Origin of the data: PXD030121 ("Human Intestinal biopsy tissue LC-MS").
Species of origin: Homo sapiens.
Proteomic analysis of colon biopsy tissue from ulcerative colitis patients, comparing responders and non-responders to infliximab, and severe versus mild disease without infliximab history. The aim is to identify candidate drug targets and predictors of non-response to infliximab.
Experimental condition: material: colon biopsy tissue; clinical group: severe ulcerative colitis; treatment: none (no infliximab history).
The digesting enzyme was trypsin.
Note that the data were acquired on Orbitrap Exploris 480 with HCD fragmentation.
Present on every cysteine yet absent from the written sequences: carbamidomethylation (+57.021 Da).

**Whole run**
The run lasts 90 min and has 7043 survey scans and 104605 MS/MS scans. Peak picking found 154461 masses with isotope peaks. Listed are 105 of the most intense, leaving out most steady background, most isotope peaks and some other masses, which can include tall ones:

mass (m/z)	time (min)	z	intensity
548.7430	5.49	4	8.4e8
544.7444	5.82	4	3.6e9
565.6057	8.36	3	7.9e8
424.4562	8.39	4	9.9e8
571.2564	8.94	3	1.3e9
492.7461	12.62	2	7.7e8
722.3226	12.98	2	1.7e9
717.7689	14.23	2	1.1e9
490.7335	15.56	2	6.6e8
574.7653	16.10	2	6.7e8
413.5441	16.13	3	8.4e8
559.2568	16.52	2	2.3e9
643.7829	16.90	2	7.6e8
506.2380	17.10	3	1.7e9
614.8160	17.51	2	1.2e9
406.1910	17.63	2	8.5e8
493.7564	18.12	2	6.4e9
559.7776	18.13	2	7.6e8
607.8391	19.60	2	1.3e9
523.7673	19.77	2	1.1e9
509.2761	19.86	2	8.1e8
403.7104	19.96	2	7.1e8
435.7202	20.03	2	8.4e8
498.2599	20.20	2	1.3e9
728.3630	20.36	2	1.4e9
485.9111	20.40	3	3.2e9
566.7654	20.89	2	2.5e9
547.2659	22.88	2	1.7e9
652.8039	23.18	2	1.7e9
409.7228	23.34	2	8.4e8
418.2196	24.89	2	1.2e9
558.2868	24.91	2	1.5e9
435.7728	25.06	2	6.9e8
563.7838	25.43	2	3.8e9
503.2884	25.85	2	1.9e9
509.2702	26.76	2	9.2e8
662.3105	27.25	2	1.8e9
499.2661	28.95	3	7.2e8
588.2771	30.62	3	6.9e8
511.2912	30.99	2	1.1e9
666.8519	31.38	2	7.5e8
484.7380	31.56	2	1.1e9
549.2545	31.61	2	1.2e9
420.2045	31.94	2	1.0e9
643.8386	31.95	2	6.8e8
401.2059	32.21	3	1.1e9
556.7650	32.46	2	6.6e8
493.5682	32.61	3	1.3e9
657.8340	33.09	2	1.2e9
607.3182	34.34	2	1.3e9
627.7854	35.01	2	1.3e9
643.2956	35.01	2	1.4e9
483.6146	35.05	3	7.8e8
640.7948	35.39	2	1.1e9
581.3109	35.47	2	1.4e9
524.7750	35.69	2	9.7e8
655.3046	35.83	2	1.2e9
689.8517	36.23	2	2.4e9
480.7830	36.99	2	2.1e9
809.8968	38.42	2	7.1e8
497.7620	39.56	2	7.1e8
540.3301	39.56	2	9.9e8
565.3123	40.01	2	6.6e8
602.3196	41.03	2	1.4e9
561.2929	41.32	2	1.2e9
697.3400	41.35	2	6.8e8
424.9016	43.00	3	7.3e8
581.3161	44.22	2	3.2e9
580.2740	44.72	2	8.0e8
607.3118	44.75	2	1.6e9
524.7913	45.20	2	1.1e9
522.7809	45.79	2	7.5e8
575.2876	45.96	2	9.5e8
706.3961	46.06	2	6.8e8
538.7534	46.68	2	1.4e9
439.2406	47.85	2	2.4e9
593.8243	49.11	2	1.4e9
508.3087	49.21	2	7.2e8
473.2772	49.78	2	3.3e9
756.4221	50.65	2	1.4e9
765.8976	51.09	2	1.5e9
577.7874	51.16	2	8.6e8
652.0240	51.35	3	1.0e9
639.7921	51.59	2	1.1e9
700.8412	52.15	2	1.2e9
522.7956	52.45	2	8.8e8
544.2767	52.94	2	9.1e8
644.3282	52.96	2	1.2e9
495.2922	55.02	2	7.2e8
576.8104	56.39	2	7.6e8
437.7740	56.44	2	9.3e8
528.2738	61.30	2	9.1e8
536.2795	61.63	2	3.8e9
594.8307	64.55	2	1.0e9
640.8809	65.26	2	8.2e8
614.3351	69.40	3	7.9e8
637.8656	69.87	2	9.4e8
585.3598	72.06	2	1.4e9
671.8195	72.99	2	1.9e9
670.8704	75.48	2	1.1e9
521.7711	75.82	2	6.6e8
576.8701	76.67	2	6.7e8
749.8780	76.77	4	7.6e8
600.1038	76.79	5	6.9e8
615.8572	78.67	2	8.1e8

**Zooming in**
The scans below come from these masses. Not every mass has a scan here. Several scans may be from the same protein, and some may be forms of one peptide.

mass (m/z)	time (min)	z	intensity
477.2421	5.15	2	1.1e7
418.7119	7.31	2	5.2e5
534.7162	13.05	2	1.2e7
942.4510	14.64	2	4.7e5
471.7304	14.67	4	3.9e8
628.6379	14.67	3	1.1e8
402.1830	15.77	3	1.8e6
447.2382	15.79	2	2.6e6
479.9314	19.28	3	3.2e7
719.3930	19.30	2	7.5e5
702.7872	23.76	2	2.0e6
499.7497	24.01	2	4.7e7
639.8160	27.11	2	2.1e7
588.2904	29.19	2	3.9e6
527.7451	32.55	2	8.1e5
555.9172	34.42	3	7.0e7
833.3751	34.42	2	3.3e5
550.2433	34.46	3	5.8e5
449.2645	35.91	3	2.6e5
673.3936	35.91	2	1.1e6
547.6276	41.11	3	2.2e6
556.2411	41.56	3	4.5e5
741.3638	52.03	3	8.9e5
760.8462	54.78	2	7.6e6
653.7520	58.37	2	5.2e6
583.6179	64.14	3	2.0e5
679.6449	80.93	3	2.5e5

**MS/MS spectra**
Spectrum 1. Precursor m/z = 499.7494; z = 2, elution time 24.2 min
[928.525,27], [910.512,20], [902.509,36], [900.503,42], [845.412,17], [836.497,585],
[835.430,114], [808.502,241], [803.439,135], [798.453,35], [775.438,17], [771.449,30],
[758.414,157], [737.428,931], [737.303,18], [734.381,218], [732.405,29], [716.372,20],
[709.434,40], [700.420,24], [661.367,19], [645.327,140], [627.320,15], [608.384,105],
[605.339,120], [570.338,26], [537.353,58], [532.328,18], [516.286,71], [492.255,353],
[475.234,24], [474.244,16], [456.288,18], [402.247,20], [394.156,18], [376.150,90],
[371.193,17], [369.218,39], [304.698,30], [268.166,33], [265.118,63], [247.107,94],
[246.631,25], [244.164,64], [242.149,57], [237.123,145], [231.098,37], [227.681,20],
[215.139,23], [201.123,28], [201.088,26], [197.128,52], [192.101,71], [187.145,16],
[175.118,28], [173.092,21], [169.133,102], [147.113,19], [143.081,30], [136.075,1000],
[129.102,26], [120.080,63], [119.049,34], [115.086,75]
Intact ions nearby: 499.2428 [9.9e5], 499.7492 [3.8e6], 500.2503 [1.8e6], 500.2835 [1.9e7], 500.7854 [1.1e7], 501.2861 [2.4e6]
Labelled peaks: y1 +R at 175.12, y4 +PYG at 492.26, y4++ at 246.63, y5 +L at 605.34, y6 +E at 734.38, y7 +T at 835.43, b2 +YT at 265.12, b3 +E at 394.16, y4-H2O at 474.24, y4-NH3 at 475.23, y6-H2O at 716.37, b2-H2O at 247.11, b3-H2O at 376.15, a2 at 237.12, immonium Y at 136.08
Possible sequences:
1. YTELPYGR 99%
Protein: Cathepsin S (CTSS, P25774)

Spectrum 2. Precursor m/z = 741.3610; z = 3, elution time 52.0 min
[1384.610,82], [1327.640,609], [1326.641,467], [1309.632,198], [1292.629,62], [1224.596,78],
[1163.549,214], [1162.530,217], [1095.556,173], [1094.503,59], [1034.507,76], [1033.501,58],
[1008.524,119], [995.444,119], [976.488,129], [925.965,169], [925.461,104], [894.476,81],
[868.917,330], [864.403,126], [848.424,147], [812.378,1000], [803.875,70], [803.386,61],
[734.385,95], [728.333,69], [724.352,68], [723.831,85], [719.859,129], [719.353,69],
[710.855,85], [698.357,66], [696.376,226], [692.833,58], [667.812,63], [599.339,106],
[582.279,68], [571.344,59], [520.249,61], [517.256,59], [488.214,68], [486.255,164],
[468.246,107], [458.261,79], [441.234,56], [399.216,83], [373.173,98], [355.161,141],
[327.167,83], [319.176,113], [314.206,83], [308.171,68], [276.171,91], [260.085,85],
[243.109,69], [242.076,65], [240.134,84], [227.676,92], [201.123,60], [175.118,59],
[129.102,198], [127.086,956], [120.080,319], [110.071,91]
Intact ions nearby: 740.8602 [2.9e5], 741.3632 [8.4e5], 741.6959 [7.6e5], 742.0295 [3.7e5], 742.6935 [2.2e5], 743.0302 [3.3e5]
Labelled peaks: y1 +R at 175.12, y3 +SH at 399.22, y6 +PSL at 696.38, y8 +PT at 894.48, y10 +GG at 1008.52, y11 +S at 1095.56, y12 +E at 1224.60, y13 +C at 1384.61, y14++ +A at 728.33, y16++ +PA at 812.38, y17++ +L at 868.92, y18++ +L at 925.46, b3 +GDS at 260.09, b4 +L at 373.17, b5 +L at 486.26, b6 +L at 599.34, y16-H2O++ at 803.39, y16-NH3++ at 803.88, b3-H2O at 242.08, b4-H2O at 355.16, b5-H2O at 468.25, a5 at 458.26, a6 at 571.34, int PAA at 240.13, int SLL at 314.21, immonium H at 110.07, y18++ M+1 at 925.97
Possible sequences:
1. GDSLLLPAACESGGPTPSLSHR 99%
Protein: HCLS1-binding protein 3 (HS1BP3, Q53T59)

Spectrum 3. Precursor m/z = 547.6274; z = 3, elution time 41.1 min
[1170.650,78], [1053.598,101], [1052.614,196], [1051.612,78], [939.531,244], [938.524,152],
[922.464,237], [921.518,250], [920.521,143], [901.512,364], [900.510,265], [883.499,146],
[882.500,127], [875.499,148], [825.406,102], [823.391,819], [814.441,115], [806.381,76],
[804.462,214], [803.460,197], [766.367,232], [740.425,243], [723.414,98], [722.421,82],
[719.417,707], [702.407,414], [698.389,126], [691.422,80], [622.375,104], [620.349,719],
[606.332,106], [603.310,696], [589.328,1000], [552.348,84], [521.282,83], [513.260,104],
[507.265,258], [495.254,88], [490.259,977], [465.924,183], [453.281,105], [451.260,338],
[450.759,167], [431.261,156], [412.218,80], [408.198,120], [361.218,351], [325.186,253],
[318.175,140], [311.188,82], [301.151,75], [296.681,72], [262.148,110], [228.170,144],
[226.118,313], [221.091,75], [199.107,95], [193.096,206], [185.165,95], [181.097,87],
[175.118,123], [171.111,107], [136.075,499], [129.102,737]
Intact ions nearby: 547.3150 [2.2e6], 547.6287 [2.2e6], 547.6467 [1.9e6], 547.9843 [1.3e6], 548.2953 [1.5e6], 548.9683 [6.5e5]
Labelled peaks: y3 +NGK at 318.18, y4 +L at 431.26, y6 +GD at 603.31, y7 +Y at 766.37, y8 +G at 823.39, y9 +V at 922.46, b4 at 408.20, b5 +V at 507.27, b6 +L at 620.35, b7 +V at 719.42, b9 +VG at 875.50, y1-H2O at 129.10, y3-NH3 at 301.15, a7 at 691.42, immonium Y at 136.08
Possible sequences:
1. VNHGVLVVGYGDLNGK 99%
Protein: Cathepsin S (CTSS, P25774)

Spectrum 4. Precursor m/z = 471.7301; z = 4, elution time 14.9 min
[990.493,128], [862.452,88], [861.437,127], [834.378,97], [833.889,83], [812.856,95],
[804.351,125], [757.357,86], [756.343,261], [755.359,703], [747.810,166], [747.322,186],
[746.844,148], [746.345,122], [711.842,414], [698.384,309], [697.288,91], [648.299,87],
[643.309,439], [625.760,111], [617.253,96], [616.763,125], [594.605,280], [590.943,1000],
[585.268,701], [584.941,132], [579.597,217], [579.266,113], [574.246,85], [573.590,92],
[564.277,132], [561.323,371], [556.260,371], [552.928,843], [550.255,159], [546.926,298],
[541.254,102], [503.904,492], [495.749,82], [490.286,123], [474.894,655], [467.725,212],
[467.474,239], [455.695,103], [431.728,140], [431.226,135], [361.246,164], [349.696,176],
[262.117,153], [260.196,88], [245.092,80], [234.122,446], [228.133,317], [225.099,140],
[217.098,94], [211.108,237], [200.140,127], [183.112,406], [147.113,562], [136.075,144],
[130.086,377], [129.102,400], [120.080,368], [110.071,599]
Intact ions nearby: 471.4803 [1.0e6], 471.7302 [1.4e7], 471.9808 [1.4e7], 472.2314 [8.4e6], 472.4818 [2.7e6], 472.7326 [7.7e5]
Labelled peaks: y1 +K at 147.11, y2 +I at 260.20, y3 +T at 361.25, y4 +E at 490.29, y5 +A at 561.32, y6 +H at 698.38, y6++ at 349.70, y7 +Y at 861.44, y7++ at 431.23, y8 +E at 990.49, y8++ at 495.75, y9++ +H at 564.28, y11++ +GT at 643.31, y12++ +H at 711.84, y12+++ at 474.89, y13++ +S at 755.36, y13+++ at 503.90, y14+++ +F at 552.93, y15+++ +N at 590.94, b2 +LN at 228.13, b7 at 757.36, b14++ at 812.86, y1-H2O at 129.10, y1-NH3 at 130.09, y13-H2O++ at 746.35, y13-NH3++ at 746.84, b2-NH3 at 211.11, b14-NH3++ at 804.35, a2 at 200.14, p-NH3++++ at 467.47, int SH at 225.10, int NF-CO at 234.12, int NF at 262.12, immonium H at 110.07, immonium F at 120.08, immonium Y at 136.08, y7++ M+1 at 431.73, p-NH3++++ M+1 at 467.73
Possible sequences:
1. LNFSHGTHEYHAETIK 99%
Protein: Pyruvate kinase PKM (PKM, P14618)

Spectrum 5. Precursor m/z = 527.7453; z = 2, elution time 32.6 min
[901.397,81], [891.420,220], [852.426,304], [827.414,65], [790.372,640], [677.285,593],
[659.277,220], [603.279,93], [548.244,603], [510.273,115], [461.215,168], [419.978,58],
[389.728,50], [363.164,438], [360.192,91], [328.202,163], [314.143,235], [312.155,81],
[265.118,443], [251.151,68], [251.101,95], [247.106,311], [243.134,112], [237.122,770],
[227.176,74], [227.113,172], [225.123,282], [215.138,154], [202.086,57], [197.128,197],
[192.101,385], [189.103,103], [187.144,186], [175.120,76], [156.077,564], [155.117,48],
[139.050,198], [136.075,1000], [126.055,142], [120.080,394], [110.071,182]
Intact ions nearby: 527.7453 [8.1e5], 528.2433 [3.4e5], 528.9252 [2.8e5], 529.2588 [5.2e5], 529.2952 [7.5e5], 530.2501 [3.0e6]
Labelled peaks: y1 +H at 156.08, y2 +A at 227.11, y3 +S at 314.14, y4 +F at 461.22, y5 +S at 548.24, y6 +E at 677.29, y7 +I at 790.37, y8 +T at 891.42, b2 +YT at 265.12, y6-H2O at 659.28, b2-H2O at 247.11, b3-H2O at 360.19, a2 at 237.12, int TI-CO at 187.14, int TI-H2O at 197.13, int TI at 215.14, int IE-H2O at 225.12, int IE at 243.13, immonium H at 110.07, immonium F at 120.08, immonium Y at 136.08
Possible sequences:
1. YTIESFSAH 99%
Protein: Multimerin-1 (MMRN1, Q13201)

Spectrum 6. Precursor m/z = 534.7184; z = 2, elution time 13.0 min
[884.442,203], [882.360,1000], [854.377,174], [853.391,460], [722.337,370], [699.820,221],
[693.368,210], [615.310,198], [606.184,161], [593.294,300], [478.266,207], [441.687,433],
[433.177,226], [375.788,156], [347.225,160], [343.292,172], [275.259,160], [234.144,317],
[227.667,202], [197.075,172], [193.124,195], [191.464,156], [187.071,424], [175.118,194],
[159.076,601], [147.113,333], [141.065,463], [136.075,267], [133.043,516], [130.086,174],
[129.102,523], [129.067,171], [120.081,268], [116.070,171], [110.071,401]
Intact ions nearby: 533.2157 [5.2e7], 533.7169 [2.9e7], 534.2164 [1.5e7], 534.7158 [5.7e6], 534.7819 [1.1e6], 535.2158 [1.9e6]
Labelled peaks: y1 +K at 147.11, y2 +S at 234.14, y3 +L at 347.23, y4 +M at 478.27, y5 +D at 593.29, y6 +E at 722.34, y7 +C at 882.36, y7++ at 441.69, b2 +GE at 187.07, y1-H2O at 129.10, y1-NH3 at 130.09, y7-NH3++ at 433.18, a2 at 159.08, immonium C(cam) at 133.04
Possible sequences:
1. GECEDMLSK 99%
Protein: Multimerin-1 (MMRN1, Q13201)

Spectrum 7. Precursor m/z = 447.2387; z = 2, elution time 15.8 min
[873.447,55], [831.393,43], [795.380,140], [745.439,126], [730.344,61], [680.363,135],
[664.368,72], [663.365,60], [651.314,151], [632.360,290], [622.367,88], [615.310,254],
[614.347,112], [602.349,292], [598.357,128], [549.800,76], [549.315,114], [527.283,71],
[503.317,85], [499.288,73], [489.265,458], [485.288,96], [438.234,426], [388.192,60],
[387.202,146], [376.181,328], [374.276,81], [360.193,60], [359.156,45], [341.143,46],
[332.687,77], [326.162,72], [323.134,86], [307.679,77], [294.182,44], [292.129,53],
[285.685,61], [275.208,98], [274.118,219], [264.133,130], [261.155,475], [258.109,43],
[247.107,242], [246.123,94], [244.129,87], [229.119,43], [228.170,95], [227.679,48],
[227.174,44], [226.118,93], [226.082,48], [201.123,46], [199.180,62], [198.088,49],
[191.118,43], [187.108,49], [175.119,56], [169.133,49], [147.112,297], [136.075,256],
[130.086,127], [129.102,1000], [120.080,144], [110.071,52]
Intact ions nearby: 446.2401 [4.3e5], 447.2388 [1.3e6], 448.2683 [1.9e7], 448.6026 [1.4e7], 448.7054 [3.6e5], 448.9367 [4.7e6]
Labelled peaks: y1 +K at 147.11, y2 +N at 261.16, y3 +D at 376.18, y4 +I at 489.27, y5 +I at 602.35, b2 +QY at 292.13, y1-H2O at 129.10, y1-NH3 at 130.09, y2-NH3 at 244.13, y3-NH3 at 359.16, b2-H2O at 274.12, b3-H2O at 387.20, b5-H2O at 615.31, b6-NH3 at 730.34, a2 at 264.13, p-H2O++ at 438.23, int II-CO at 199.18, int ID-CO at 201.12, int II at 227.17, int ID at 229.12, immonium Y at 136.08
Possible sequences:
1. QYIIDNK 99%
Protein: Cathepsin S (CTSS, P25774)

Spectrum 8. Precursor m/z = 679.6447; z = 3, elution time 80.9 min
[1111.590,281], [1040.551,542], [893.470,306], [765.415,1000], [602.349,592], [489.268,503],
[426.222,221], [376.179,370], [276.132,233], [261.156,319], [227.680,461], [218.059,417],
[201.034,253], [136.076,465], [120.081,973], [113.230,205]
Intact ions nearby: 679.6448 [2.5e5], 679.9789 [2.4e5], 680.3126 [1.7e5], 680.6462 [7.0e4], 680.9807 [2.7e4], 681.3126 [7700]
Against scan 7, the neutral mass is about 1143.45 Da heavier. The peaks in common include that scan's y2, y3, y4 and y5.
Labelled peaks: y2 +NK at 261.16, y3 +D at 376.18, y4 +I at 489.27, y5 +I at 602.35, y6 +Y at 765.42, y7 +Q at 893.47, y8 +F at 1040.55, y9 +A at 1111.59, b2 +GC at 218.06, int FQ at 276.13, immonium F at 120.08, immonium Y at 136.08
Possible sequences:
1. GCNGGFMTTAFQYIIDNK 99%
Protein: Cathepsin S (CTSS, P25774)

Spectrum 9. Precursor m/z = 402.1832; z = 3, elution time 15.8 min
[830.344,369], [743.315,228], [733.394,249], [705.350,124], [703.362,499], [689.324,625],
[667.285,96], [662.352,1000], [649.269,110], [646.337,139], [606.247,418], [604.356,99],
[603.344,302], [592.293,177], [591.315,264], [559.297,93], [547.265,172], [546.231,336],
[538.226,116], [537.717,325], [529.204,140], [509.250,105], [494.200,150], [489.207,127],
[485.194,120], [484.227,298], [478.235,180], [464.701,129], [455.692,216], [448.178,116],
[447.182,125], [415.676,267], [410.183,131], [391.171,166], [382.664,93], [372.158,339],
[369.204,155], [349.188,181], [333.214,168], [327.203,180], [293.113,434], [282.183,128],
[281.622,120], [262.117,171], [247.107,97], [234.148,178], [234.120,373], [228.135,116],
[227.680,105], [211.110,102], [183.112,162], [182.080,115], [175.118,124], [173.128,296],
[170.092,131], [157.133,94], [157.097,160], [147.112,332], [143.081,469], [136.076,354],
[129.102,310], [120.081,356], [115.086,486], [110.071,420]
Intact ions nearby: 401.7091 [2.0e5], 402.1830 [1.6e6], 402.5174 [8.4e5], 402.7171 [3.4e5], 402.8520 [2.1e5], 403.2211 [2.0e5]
Compared with scan 4, the neutral mass is about 679.36 Da lighter. Shared peaks include that scan's b2. Moved by the same mass, divided by the ion's charge: that scan's y12++ to 372.16 (y6++ here), y13++ to 415.68 (y7++ here).
Labelled peaks: y1 +Y at 182.08, y3 +HE at 448.18, y5 +GT at 606.25, y6 +H at 743.32, y6++ at 372.16, y7 +S at 830.34, y7++ at 415.68, y8++ +F at 489.21, y9++ +N at 546.23, b2 +LN at 228.14, y2-H2O at 293.11, y9-NH3++ at 537.72, b2-NH3 at 211.11, immonium H at 110.07, immonium F at 120.08, immonium Y at 136.08
Possible sequences:
1. LNFSHGTHEY 99%
Protein: Pyruvate kinase PKM (PKM, P14618)

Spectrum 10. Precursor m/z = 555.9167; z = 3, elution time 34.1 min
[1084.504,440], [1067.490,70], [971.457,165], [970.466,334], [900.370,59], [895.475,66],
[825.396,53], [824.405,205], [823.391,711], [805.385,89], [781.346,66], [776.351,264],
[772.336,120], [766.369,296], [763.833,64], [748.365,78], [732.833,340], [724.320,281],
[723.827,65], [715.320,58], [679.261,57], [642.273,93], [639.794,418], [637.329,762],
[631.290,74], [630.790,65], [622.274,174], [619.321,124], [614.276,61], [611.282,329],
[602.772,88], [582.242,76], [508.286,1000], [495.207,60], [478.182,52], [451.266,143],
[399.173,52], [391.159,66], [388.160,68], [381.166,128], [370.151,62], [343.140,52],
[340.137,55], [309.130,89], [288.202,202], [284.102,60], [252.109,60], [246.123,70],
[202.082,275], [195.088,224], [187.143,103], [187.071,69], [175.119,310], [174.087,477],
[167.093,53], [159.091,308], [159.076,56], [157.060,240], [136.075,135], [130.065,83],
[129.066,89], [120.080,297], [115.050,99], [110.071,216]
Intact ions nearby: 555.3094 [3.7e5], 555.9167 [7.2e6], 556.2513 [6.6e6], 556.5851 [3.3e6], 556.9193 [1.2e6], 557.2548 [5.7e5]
Labelled peaks: y1 +R at 175.12, y2 +I at 288.20, y3 +Y at 451.27, y4 +G at 508.29, y5 +E at 637.33, y6 +E at 766.37, y7 +G at 823.39, y8 +F at 970.47, y9 +N at 1084.50, y10++ +H at 611.28, y11++ +G at 639.79, y12++ +W at 732.83, y13++ +S at 776.35, b2 +NS at 202.08, b3 +W at 388.16, b5 +GH at 582.24, b8 +NFG at 900.37, y5-H2O at 619.32, y6-H2O at 748.37, y7-H2O at 805.39, y10-NH3++ at 602.77, y11-H2O++ at 630.79, y12-H2O++ at 723.83, y12-NH3++ at 724.32, b3-H2O at 370.15, b6-NH3 at 679.26, a2 at 174.09, int GE-CO at 159.08, int GH-CO at 167.09, int GE at 187.07, int GH at 195.09, int HN at 252.11, int GHN at 309.13, int WGH at 381.17, int HNF at 399.17, int WGHN at 495.21, immonium H at 110.07, immonium F at 120.08, immonium Y at 136.08, immonium W at 159.09, y11-H2O++ M+1 at 631.29
Possible sequences:
1. NSWGHNFGEEGYIR 99%
Protein: Cathepsin S (CTSS, P25774)

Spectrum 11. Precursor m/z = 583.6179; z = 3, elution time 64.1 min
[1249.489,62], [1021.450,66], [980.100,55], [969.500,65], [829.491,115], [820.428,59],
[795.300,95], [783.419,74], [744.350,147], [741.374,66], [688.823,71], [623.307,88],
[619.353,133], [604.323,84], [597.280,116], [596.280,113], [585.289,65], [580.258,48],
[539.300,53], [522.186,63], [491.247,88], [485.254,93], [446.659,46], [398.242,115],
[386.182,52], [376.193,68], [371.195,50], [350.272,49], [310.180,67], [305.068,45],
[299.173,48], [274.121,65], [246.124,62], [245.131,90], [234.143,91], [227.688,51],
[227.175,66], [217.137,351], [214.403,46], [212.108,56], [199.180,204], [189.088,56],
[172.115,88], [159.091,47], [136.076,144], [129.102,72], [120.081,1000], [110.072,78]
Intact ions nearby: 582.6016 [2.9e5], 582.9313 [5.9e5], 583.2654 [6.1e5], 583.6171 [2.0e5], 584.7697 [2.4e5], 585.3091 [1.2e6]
Labelled peaks: y2 +SK at 234.14, y4 +QE at 491.25, y4++ at 246.12, y5 +I at 604.32, y6 +H at 741.37, y6++ at 371.20, y8 +DL at 969.50, y8++ at 485.25, y10++ +FE at 623.31, y11++ +M at 688.82, b2 +ML at 245.13, y1-H2O at 129.10, y12-NH3++ at 744.35, a2 at 217.14, immonium H at 110.07, immonium F at 120.08
Possible sequences:
1. MLQMFEDLHIQESK 99%
Protein: Multimerin-1 (MMRN1, Q13201)

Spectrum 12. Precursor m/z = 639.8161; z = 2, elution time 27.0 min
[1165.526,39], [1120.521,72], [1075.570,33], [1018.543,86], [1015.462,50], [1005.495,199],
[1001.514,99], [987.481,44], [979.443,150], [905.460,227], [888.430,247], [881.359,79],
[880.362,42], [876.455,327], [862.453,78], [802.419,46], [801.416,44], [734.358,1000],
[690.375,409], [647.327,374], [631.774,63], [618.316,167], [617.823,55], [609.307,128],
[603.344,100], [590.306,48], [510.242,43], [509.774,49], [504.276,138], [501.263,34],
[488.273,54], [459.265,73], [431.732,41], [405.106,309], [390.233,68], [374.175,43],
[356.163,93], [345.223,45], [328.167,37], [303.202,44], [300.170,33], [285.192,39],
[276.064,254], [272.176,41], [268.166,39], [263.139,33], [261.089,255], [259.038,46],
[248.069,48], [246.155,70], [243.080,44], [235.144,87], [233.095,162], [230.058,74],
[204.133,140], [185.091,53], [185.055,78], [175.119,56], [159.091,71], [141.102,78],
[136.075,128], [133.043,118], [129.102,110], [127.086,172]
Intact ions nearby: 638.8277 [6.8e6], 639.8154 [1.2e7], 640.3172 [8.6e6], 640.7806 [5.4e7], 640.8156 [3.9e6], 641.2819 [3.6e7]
Labelled peaks: y1 +R at 175.12, y2 +A at 246.16, y3 +V at 345.22, y4 +N at 459.27, y5 +M at 590.31, y6 +G at 647.33, y7 +S at 734.36, y8 +K[Carbamyl] at 905.46, y9 +I at 1018.54, y9++ at 509.77, b2 +EM at 261.09, b3 +I at 374.18, y8-NH3 at 888.43, y9-NH3 at 1001.51, y9-NH3++ at 501.26, b2-H2O at 243.08, b3-H2O at 356.16, b9-H2O at 1015.46, a2 at 233.10, int IK[Carbamyl] at 285.19
Possible sequences:
1. EMIK[Carbamyl]SGMNVAR 90%
Protein: Pyruvate kinase PKM (PKM, P14618)

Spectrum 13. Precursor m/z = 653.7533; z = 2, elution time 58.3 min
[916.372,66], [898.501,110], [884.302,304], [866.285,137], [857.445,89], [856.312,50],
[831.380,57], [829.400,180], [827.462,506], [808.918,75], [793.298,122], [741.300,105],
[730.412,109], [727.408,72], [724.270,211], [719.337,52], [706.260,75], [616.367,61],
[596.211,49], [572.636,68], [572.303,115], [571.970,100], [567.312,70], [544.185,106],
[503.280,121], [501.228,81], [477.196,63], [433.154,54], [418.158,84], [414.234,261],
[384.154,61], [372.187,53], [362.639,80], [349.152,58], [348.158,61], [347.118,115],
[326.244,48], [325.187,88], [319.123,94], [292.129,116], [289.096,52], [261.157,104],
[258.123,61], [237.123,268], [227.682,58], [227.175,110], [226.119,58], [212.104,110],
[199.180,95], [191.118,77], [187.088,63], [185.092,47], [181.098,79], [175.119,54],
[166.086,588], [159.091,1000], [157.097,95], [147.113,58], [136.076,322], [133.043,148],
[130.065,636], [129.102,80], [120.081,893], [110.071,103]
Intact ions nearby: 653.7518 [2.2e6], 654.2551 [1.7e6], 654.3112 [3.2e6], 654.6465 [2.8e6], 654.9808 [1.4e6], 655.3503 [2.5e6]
Labelled peaks: y1 +F at 166.09, y2 +A at 237.12, b2 +YQ at 292.13, b3 +G at 349.15, b5 +SC at 596.21, b7 +GA at 724.27, b8 +C at 884.30, b7-H2O at 706.26, b8-H2O at 866.29, a8 at 856.31, int WA at 258.12, int CGA at 289.10, int CW-CO at 319.12, int CW at 347.12, immonium F at 120.08, immonium C(cam) at 133.04, immonium Y at 136.08, immonium W at 159.09
Possible sequences:
1. YQGSCGACWAF 99%
Protein: Cathepsin S (CTSS, P25774)

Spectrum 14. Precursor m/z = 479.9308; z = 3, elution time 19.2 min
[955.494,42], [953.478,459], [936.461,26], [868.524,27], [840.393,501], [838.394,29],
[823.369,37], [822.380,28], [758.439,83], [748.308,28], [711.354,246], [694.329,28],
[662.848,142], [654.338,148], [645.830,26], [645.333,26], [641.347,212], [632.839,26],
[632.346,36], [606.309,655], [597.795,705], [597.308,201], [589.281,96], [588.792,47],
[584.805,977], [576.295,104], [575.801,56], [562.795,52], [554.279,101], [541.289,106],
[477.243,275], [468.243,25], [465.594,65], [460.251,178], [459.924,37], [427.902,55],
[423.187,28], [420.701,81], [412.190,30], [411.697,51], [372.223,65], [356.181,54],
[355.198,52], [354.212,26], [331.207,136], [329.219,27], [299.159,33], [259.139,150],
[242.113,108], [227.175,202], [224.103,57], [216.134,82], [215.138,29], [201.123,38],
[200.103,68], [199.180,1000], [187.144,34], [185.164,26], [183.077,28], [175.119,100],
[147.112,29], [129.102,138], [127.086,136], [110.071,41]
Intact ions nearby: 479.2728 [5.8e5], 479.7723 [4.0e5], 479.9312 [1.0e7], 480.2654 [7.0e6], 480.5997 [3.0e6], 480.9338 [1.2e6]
Labelled peaks: y1 +R at 175.12, y3 +GV at 331.21, y4 +E at 460.25, y5 +H at 597.31, y5++ at 299.16, y6 +N at 711.35, y6++ at 356.18, y7 +E at 840.39, y7++ at 420.70, y8 +I at 953.48, y8++ at 477.24, y9++ +K[Carbamyl] at 562.80, y10++ +S at 606.31, y11++ +I at 662.85, b2 +II at 227.18, b11++ at 632.35, y6-NH3 at 694.33, y7-H2O at 822.38, y7-NH3 at 823.37, y7-H2O++ at 411.70, y7-NH3++ at 412.19, y8-NH3 at 936.46, y8-H2O++ at 468.24, y9-NH3++ at 554.28, y10-NH3++ at 597.80, y11-NH3++ at 654.34, a2 at 199.18, int IS at 201.12, int SK[Carbamyl] at 259.14, int ISK[Carbamyl]-H2O at 354.21, int ISK[Carbamyl] at 372.22, immonium H at 110.07
Possible sequences:
1. IISK[Carbamyl]IENHEGVR 90%
Protein: Pyruvate kinase PKM (PKM, P14618)

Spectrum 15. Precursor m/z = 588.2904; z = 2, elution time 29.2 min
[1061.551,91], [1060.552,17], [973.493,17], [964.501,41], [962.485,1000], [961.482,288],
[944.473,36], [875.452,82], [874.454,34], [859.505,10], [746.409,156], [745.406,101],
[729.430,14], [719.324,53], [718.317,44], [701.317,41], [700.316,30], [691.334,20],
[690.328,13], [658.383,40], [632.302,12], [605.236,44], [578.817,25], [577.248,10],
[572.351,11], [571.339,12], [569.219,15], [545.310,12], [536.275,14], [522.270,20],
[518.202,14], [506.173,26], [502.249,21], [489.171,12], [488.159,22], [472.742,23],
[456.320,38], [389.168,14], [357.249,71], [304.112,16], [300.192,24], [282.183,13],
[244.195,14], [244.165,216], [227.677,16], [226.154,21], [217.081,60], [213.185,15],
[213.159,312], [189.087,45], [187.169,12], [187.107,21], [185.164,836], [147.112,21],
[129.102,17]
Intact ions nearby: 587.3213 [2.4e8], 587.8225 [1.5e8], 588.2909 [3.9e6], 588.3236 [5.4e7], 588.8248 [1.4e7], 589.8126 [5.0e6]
Labelled peaks: y1 +K at 147.11, y3 +PL at 357.25, y5 +VD at 571.34, y6 +S at 658.38, y7 +S at 745.41, b2 +SE at 217.08, b5 +DVS at 518.20, b6 +S at 605.24, y1-H2O at 129.10, a2 at 189.09, a3 at 304.11, a6 at 577.25
Possible sequences:
1. SEDVSSVDPLK 60%
2. SEDVSSVDLPK 15%
3. other 25%
The order of two neighbouring residues is in doubt.
Protein: HCLS1-binding protein 3 (HS1BP3, Q53T59), if the peptide is right

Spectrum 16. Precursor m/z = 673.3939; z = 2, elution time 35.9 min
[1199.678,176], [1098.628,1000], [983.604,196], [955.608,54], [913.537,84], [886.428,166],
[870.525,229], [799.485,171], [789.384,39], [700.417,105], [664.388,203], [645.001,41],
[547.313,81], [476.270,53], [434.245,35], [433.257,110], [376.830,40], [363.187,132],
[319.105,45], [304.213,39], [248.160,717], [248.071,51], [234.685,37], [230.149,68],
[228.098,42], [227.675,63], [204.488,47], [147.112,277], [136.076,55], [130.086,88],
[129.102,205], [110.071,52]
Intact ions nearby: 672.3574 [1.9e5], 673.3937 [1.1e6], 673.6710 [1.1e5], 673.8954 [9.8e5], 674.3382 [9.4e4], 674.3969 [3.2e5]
Labelled peaks: y1 +K at 147.11, y2 +T at 248.16, y3 +D at 363.19, y4 +L at 476.27, y5 +A at 547.31, y9 at 913.54, b3 +LYR at 433.26, b6 +PVA at 700.42, b7 +V at 799.49, b8 +A at 870.53, b9 +L at 983.60, b10 +D at 1098.63, b11 +T at 1199.68, y1-H2O at 129.10, y1-NH3 at 130.09, y2-H2O at 230.15, a9 at 955.61, p-H2O++ at 664.39, immonium Y at 136.08
Possible sequences:
1. LYRPVAVALDTK 99%
Protein: Pyruvate kinase PKM (PKM, P14618)

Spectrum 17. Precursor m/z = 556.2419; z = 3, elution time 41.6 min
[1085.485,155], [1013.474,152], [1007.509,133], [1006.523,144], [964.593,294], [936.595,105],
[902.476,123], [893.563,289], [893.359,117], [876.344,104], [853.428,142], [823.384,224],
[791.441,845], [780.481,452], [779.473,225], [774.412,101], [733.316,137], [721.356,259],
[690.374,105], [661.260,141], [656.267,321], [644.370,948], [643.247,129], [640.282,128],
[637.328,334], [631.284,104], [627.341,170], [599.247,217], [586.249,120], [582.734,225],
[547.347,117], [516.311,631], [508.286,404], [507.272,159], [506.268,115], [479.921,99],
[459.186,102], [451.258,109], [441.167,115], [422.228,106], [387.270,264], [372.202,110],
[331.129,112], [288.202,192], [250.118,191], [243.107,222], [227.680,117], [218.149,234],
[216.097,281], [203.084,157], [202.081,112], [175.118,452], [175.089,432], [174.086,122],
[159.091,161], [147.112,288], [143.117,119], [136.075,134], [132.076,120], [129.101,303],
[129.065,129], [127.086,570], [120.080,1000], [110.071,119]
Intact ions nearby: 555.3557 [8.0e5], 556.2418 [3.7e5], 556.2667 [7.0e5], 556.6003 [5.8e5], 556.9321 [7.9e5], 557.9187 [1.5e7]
Compared with scan 10, this peptide measures about 0.98 Da heavier. Shared peaks include that scan's b2, y1, y2, y3, y4, y5 and y7. Shifted by that mass, divided by the ion's charge: scan 10's y9 to 1085.49, y11++ to 640.28, y12++ to 733.32.
Labelled peaks: y1 +R at 175.12, y2 +I at 288.20, y3 +Y at 451.26, y4 +G at 508.29, y5 +E at 637.33, y7 +GE at 823.38, y9 +N[Deamidated]F at 1085.49, y11++ +GH at 640.28, y12++ +W at 733.32, b2 +NS at 202.08, y11-H2O++ at 631.28, a2 at 174.09, immonium H at 110.07, immonium F at 120.08, immonium Y at 136.08, immonium W at 159.09
Possible sequences:
1. NSWGHN[Deamidated]FGEEGYIR 95%
Protein: Cathepsin S (CTSS, P25774)

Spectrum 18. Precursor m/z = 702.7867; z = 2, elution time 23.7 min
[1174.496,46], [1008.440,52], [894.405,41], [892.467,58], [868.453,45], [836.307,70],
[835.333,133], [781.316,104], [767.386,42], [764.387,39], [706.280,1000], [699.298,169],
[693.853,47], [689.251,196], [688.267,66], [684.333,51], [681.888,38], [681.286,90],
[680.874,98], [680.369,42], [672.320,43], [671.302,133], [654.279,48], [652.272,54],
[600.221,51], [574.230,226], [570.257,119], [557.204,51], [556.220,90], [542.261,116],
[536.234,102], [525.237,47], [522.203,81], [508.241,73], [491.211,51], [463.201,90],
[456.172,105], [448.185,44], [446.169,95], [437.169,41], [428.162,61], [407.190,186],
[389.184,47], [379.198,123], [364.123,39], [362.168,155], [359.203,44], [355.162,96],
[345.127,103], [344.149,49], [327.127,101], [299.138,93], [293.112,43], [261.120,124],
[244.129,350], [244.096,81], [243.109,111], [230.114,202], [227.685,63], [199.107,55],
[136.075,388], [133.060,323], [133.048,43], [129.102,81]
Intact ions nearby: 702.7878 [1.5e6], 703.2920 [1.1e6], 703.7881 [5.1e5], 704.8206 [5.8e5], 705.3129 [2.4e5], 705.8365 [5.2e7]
Labelled peaks: y1 +N at 133.06, y2 +Q at 261.12, y3 +T at 362.17, y4 +C at 522.20, y6 +PS at 706.28, y7 +E at 835.33, b3 +SGV at 244.13, b4 +Y at 407.19, b5 +Y at 570.26, b6 +E at 699.30, y2-H2O at 243.11, y2-NH3 at 244.10, y6-H2O at 688.27, y6-NH3 at 689.25, b4-H2O at 389.18, b6-H2O at 681.29, a4 at 379.20, a5 at 542.26, a6 at 671.30, int TQ at 230.11, int YE at 293.11, int PSCT at 446.17, int PSCTQ at 574.23, immonium Y at 136.08
Possible sequences:
1. SGVYYEPSCTQN 99%
Protein: Cathepsin S (CTSS, P25774)

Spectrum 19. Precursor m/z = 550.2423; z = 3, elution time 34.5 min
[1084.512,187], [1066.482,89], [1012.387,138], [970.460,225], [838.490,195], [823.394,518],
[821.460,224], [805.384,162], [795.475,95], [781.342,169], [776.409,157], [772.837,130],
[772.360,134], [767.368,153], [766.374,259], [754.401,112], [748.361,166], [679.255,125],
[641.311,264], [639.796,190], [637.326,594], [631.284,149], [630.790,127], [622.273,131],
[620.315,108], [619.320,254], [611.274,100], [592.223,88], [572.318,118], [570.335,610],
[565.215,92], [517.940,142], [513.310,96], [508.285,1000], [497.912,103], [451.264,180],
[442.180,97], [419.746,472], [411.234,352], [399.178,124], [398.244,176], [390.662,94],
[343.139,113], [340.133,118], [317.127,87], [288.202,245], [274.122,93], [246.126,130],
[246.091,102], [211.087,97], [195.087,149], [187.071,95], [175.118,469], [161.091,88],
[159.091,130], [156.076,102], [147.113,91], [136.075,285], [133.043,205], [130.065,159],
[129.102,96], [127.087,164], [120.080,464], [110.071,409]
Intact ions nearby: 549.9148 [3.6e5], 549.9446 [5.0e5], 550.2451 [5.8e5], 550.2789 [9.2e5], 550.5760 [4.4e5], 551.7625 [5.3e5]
Compared with scan 10, the neutral mass is about 17.02 Da lighter. The peaks in common include scan 10's y4, y5, y6, y7, y8, y9, y10++ and y11++. Shifted by that mass: scan 10's b5 to 565.22.
Labelled peaks: y1 +R at 175.12, y2 +I at 288.20, y3 +Y at 451.26, y4 +G at 508.29, y5 +E at 637.33, y6 +E at 766.37, y7 +G at 823.39, y8 +F at 970.46, y9 +N at 1084.51, y10++ +H at 611.27, y11++ +G at 639.80, b5 at 565.22, b6 +N at 679.26, b6++ at 340.13, b8++ +FG at 442.18, b9 +E at 1012.39, y5-H2O at 619.32, y6-H2O at 748.36, y7-H2O at 805.38, y9-H2O at 1066.48, y11-H2O++ at 630.79, y11-NH3++ at 631.28, a3 at 343.14, int GE at 187.07, int GH at 195.09, int HNF at 399.18, immonium H at 110.07, immonium F at 120.08, immonium Y at 136.08, immonium W at 159.09
Possible sequences:
1. N[Ammonia-loss]SWGHNFGEEGYIR 70%
2. other 30%
Protein: Cathepsin S (CTSS, P25774), if the peptide is right

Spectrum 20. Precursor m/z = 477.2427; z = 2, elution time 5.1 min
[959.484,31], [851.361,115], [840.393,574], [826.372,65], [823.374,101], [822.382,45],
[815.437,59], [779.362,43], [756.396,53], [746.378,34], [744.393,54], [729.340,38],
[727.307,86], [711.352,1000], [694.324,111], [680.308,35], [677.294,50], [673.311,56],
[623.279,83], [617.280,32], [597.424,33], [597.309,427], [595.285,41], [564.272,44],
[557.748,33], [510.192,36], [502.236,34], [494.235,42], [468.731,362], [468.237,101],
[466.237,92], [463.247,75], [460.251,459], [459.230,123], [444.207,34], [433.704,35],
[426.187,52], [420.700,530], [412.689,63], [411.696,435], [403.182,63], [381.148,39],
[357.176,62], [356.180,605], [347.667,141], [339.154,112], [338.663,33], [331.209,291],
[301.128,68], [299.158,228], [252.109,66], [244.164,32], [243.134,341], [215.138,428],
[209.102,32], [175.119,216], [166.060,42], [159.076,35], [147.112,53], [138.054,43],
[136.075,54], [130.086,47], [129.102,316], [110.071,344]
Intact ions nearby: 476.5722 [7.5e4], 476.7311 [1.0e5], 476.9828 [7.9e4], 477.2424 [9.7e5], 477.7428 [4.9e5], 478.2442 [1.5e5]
Relative to scan 14, the neutral mass is about 484.30 Da lighter. The peaks in common include scan 14's y3, y4, y5, y5++, y6, y6++, y7 and y7++.
Labelled peaks: y1 +R at 175.12, y3 +GV at 331.21, y4 +E at 460.25, y5 +H at 597.31, y5++ at 299.16, y6 +N at 711.35, y6++ at 356.18, y7 +E at 840.39, y7++ at 420.70, b2 +IE at 243.13, b3 +N at 357.18, b4 +H at 494.24, b5 +E at 623.28, b7 +GV at 779.36, y6-NH3 at 694.32, y6-NH3++ at 347.67, y7-H2O at 822.38, y7-NH3 at 823.37, y7-H2O++ at 411.70, a2 at 215.14, a4 at 466.24, a5 at 595.29, p-H2O++ at 468.24, p-NH3++ at 468.73, int NH at 252.11, int ENHE at 510.19, immonium H at 110.07
Possible sequences:
1. IENHEGVR 99%
Protein: Pyruvate kinase PKM (PKM, P14618)

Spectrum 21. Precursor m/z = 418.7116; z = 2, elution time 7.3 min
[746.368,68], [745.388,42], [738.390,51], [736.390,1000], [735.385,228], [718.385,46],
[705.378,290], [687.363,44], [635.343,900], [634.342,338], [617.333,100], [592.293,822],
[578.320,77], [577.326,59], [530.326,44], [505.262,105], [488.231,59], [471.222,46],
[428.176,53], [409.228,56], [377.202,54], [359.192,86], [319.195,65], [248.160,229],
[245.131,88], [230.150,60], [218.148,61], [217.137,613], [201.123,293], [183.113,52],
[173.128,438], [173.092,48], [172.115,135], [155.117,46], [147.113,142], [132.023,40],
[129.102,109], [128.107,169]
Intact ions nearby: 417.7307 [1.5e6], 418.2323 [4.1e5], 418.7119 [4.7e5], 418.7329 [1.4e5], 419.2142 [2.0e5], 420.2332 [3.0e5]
Labelled peaks: y1 +K at 147.11, y2 +A at 218.15, y3 +T at 319.20, y5 +GE at 505.26, y6 +S at 592.29, y7 +L at 705.38, b2 +ML at 245.13, y1-H2O at 129.10, y2-NH3 at 201.12, y5-NH3 at 488.23, y7-H2O at 687.36, a2 at 217.14
Possible sequences:
1. MLSGETAK 99%
Protein: Pyruvate kinase PKM (PKM, P14618) (or a close relative)

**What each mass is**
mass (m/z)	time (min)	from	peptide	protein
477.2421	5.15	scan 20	IENHEGVR	PKM
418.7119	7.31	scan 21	MLSGETAK	PKM (or a close relative)
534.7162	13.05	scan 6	GECEDMLSK	MMRN1
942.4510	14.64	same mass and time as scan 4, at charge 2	LNFSHGTHEYHAETIK	PKM
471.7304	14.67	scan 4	LNFSHGTHEYHAETIK	PKM
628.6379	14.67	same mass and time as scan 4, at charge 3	LNFSHGTHEYHAETIK	PKM
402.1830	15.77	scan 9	LNFSHGTHEY	PKM
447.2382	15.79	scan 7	QYIIDNK	CTSS
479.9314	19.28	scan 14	IISK[Carbamyl]IENHEGVR	PKM
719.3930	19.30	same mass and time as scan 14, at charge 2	IISK[Carbamyl]IENHEGVR	PKM
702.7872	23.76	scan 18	SGVYYEPSCTQN	CTSS
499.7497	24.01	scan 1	YTELPYGR	CTSS
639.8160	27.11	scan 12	EMIK[Carbamyl]SGMNVAR	PKM
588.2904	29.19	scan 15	SEDVSSVDPLK (uncertain)	HS1BP3, if the peptide is right
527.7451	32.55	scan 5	YTIESFSAH	MMRN1
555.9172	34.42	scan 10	NSWGHNFGEEGYIR	CTSS
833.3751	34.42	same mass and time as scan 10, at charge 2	NSWGHNFGEEGYIR	CTSS
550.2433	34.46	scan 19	N[Ammonia-loss]SWGHNFGEEGYIR (uncertain)	CTSS, if the peptide is right
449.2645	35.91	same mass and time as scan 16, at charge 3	LYRPVAVALDTK	PKM
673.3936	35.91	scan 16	LYRPVAVALDTK	PKM
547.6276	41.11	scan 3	VNHGVLVVGYGDLNGK	CTSS
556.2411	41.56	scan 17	NSWGHN[Deamidated]FGEEGYIR	CTSS
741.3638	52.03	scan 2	GDSLLLPAACESGGPTPSLSHR	HS1BP3
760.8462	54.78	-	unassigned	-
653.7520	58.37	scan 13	YQGSCGACWAF	CTSS
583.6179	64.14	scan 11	MLQMFEDLHIQESK	MMRN1
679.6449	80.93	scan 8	GCNGGFMTTAFQYIIDNK	CTSS

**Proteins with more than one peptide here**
- Scans 1, 3, 7, 8, 10, 13, 17 and 18: 7 peptides of Cathepsin S (CTSS, P25774). These scans cover residues 132-142, 179-196, 227-234, 264-291 and 298-311 of its 331 residues. Scan 19 may belong here too.
- Scans 4, 9, 12, 14, 16, 20 and 21: 7 peptides of Pyruvate kinase PKM (PKM, P14618). These scans cover residues 63-89, 104-115, 267-278 and 360-367 of its 531 residues. 1 of the peptides could also come from a close relative.
- Scans 5, 6 and 11: 3 peptides of Multimerin-1 (MMRN1, Q13201). These scans cover residues 560-573, 590-598 and 1149-1157 of its 1228 residues.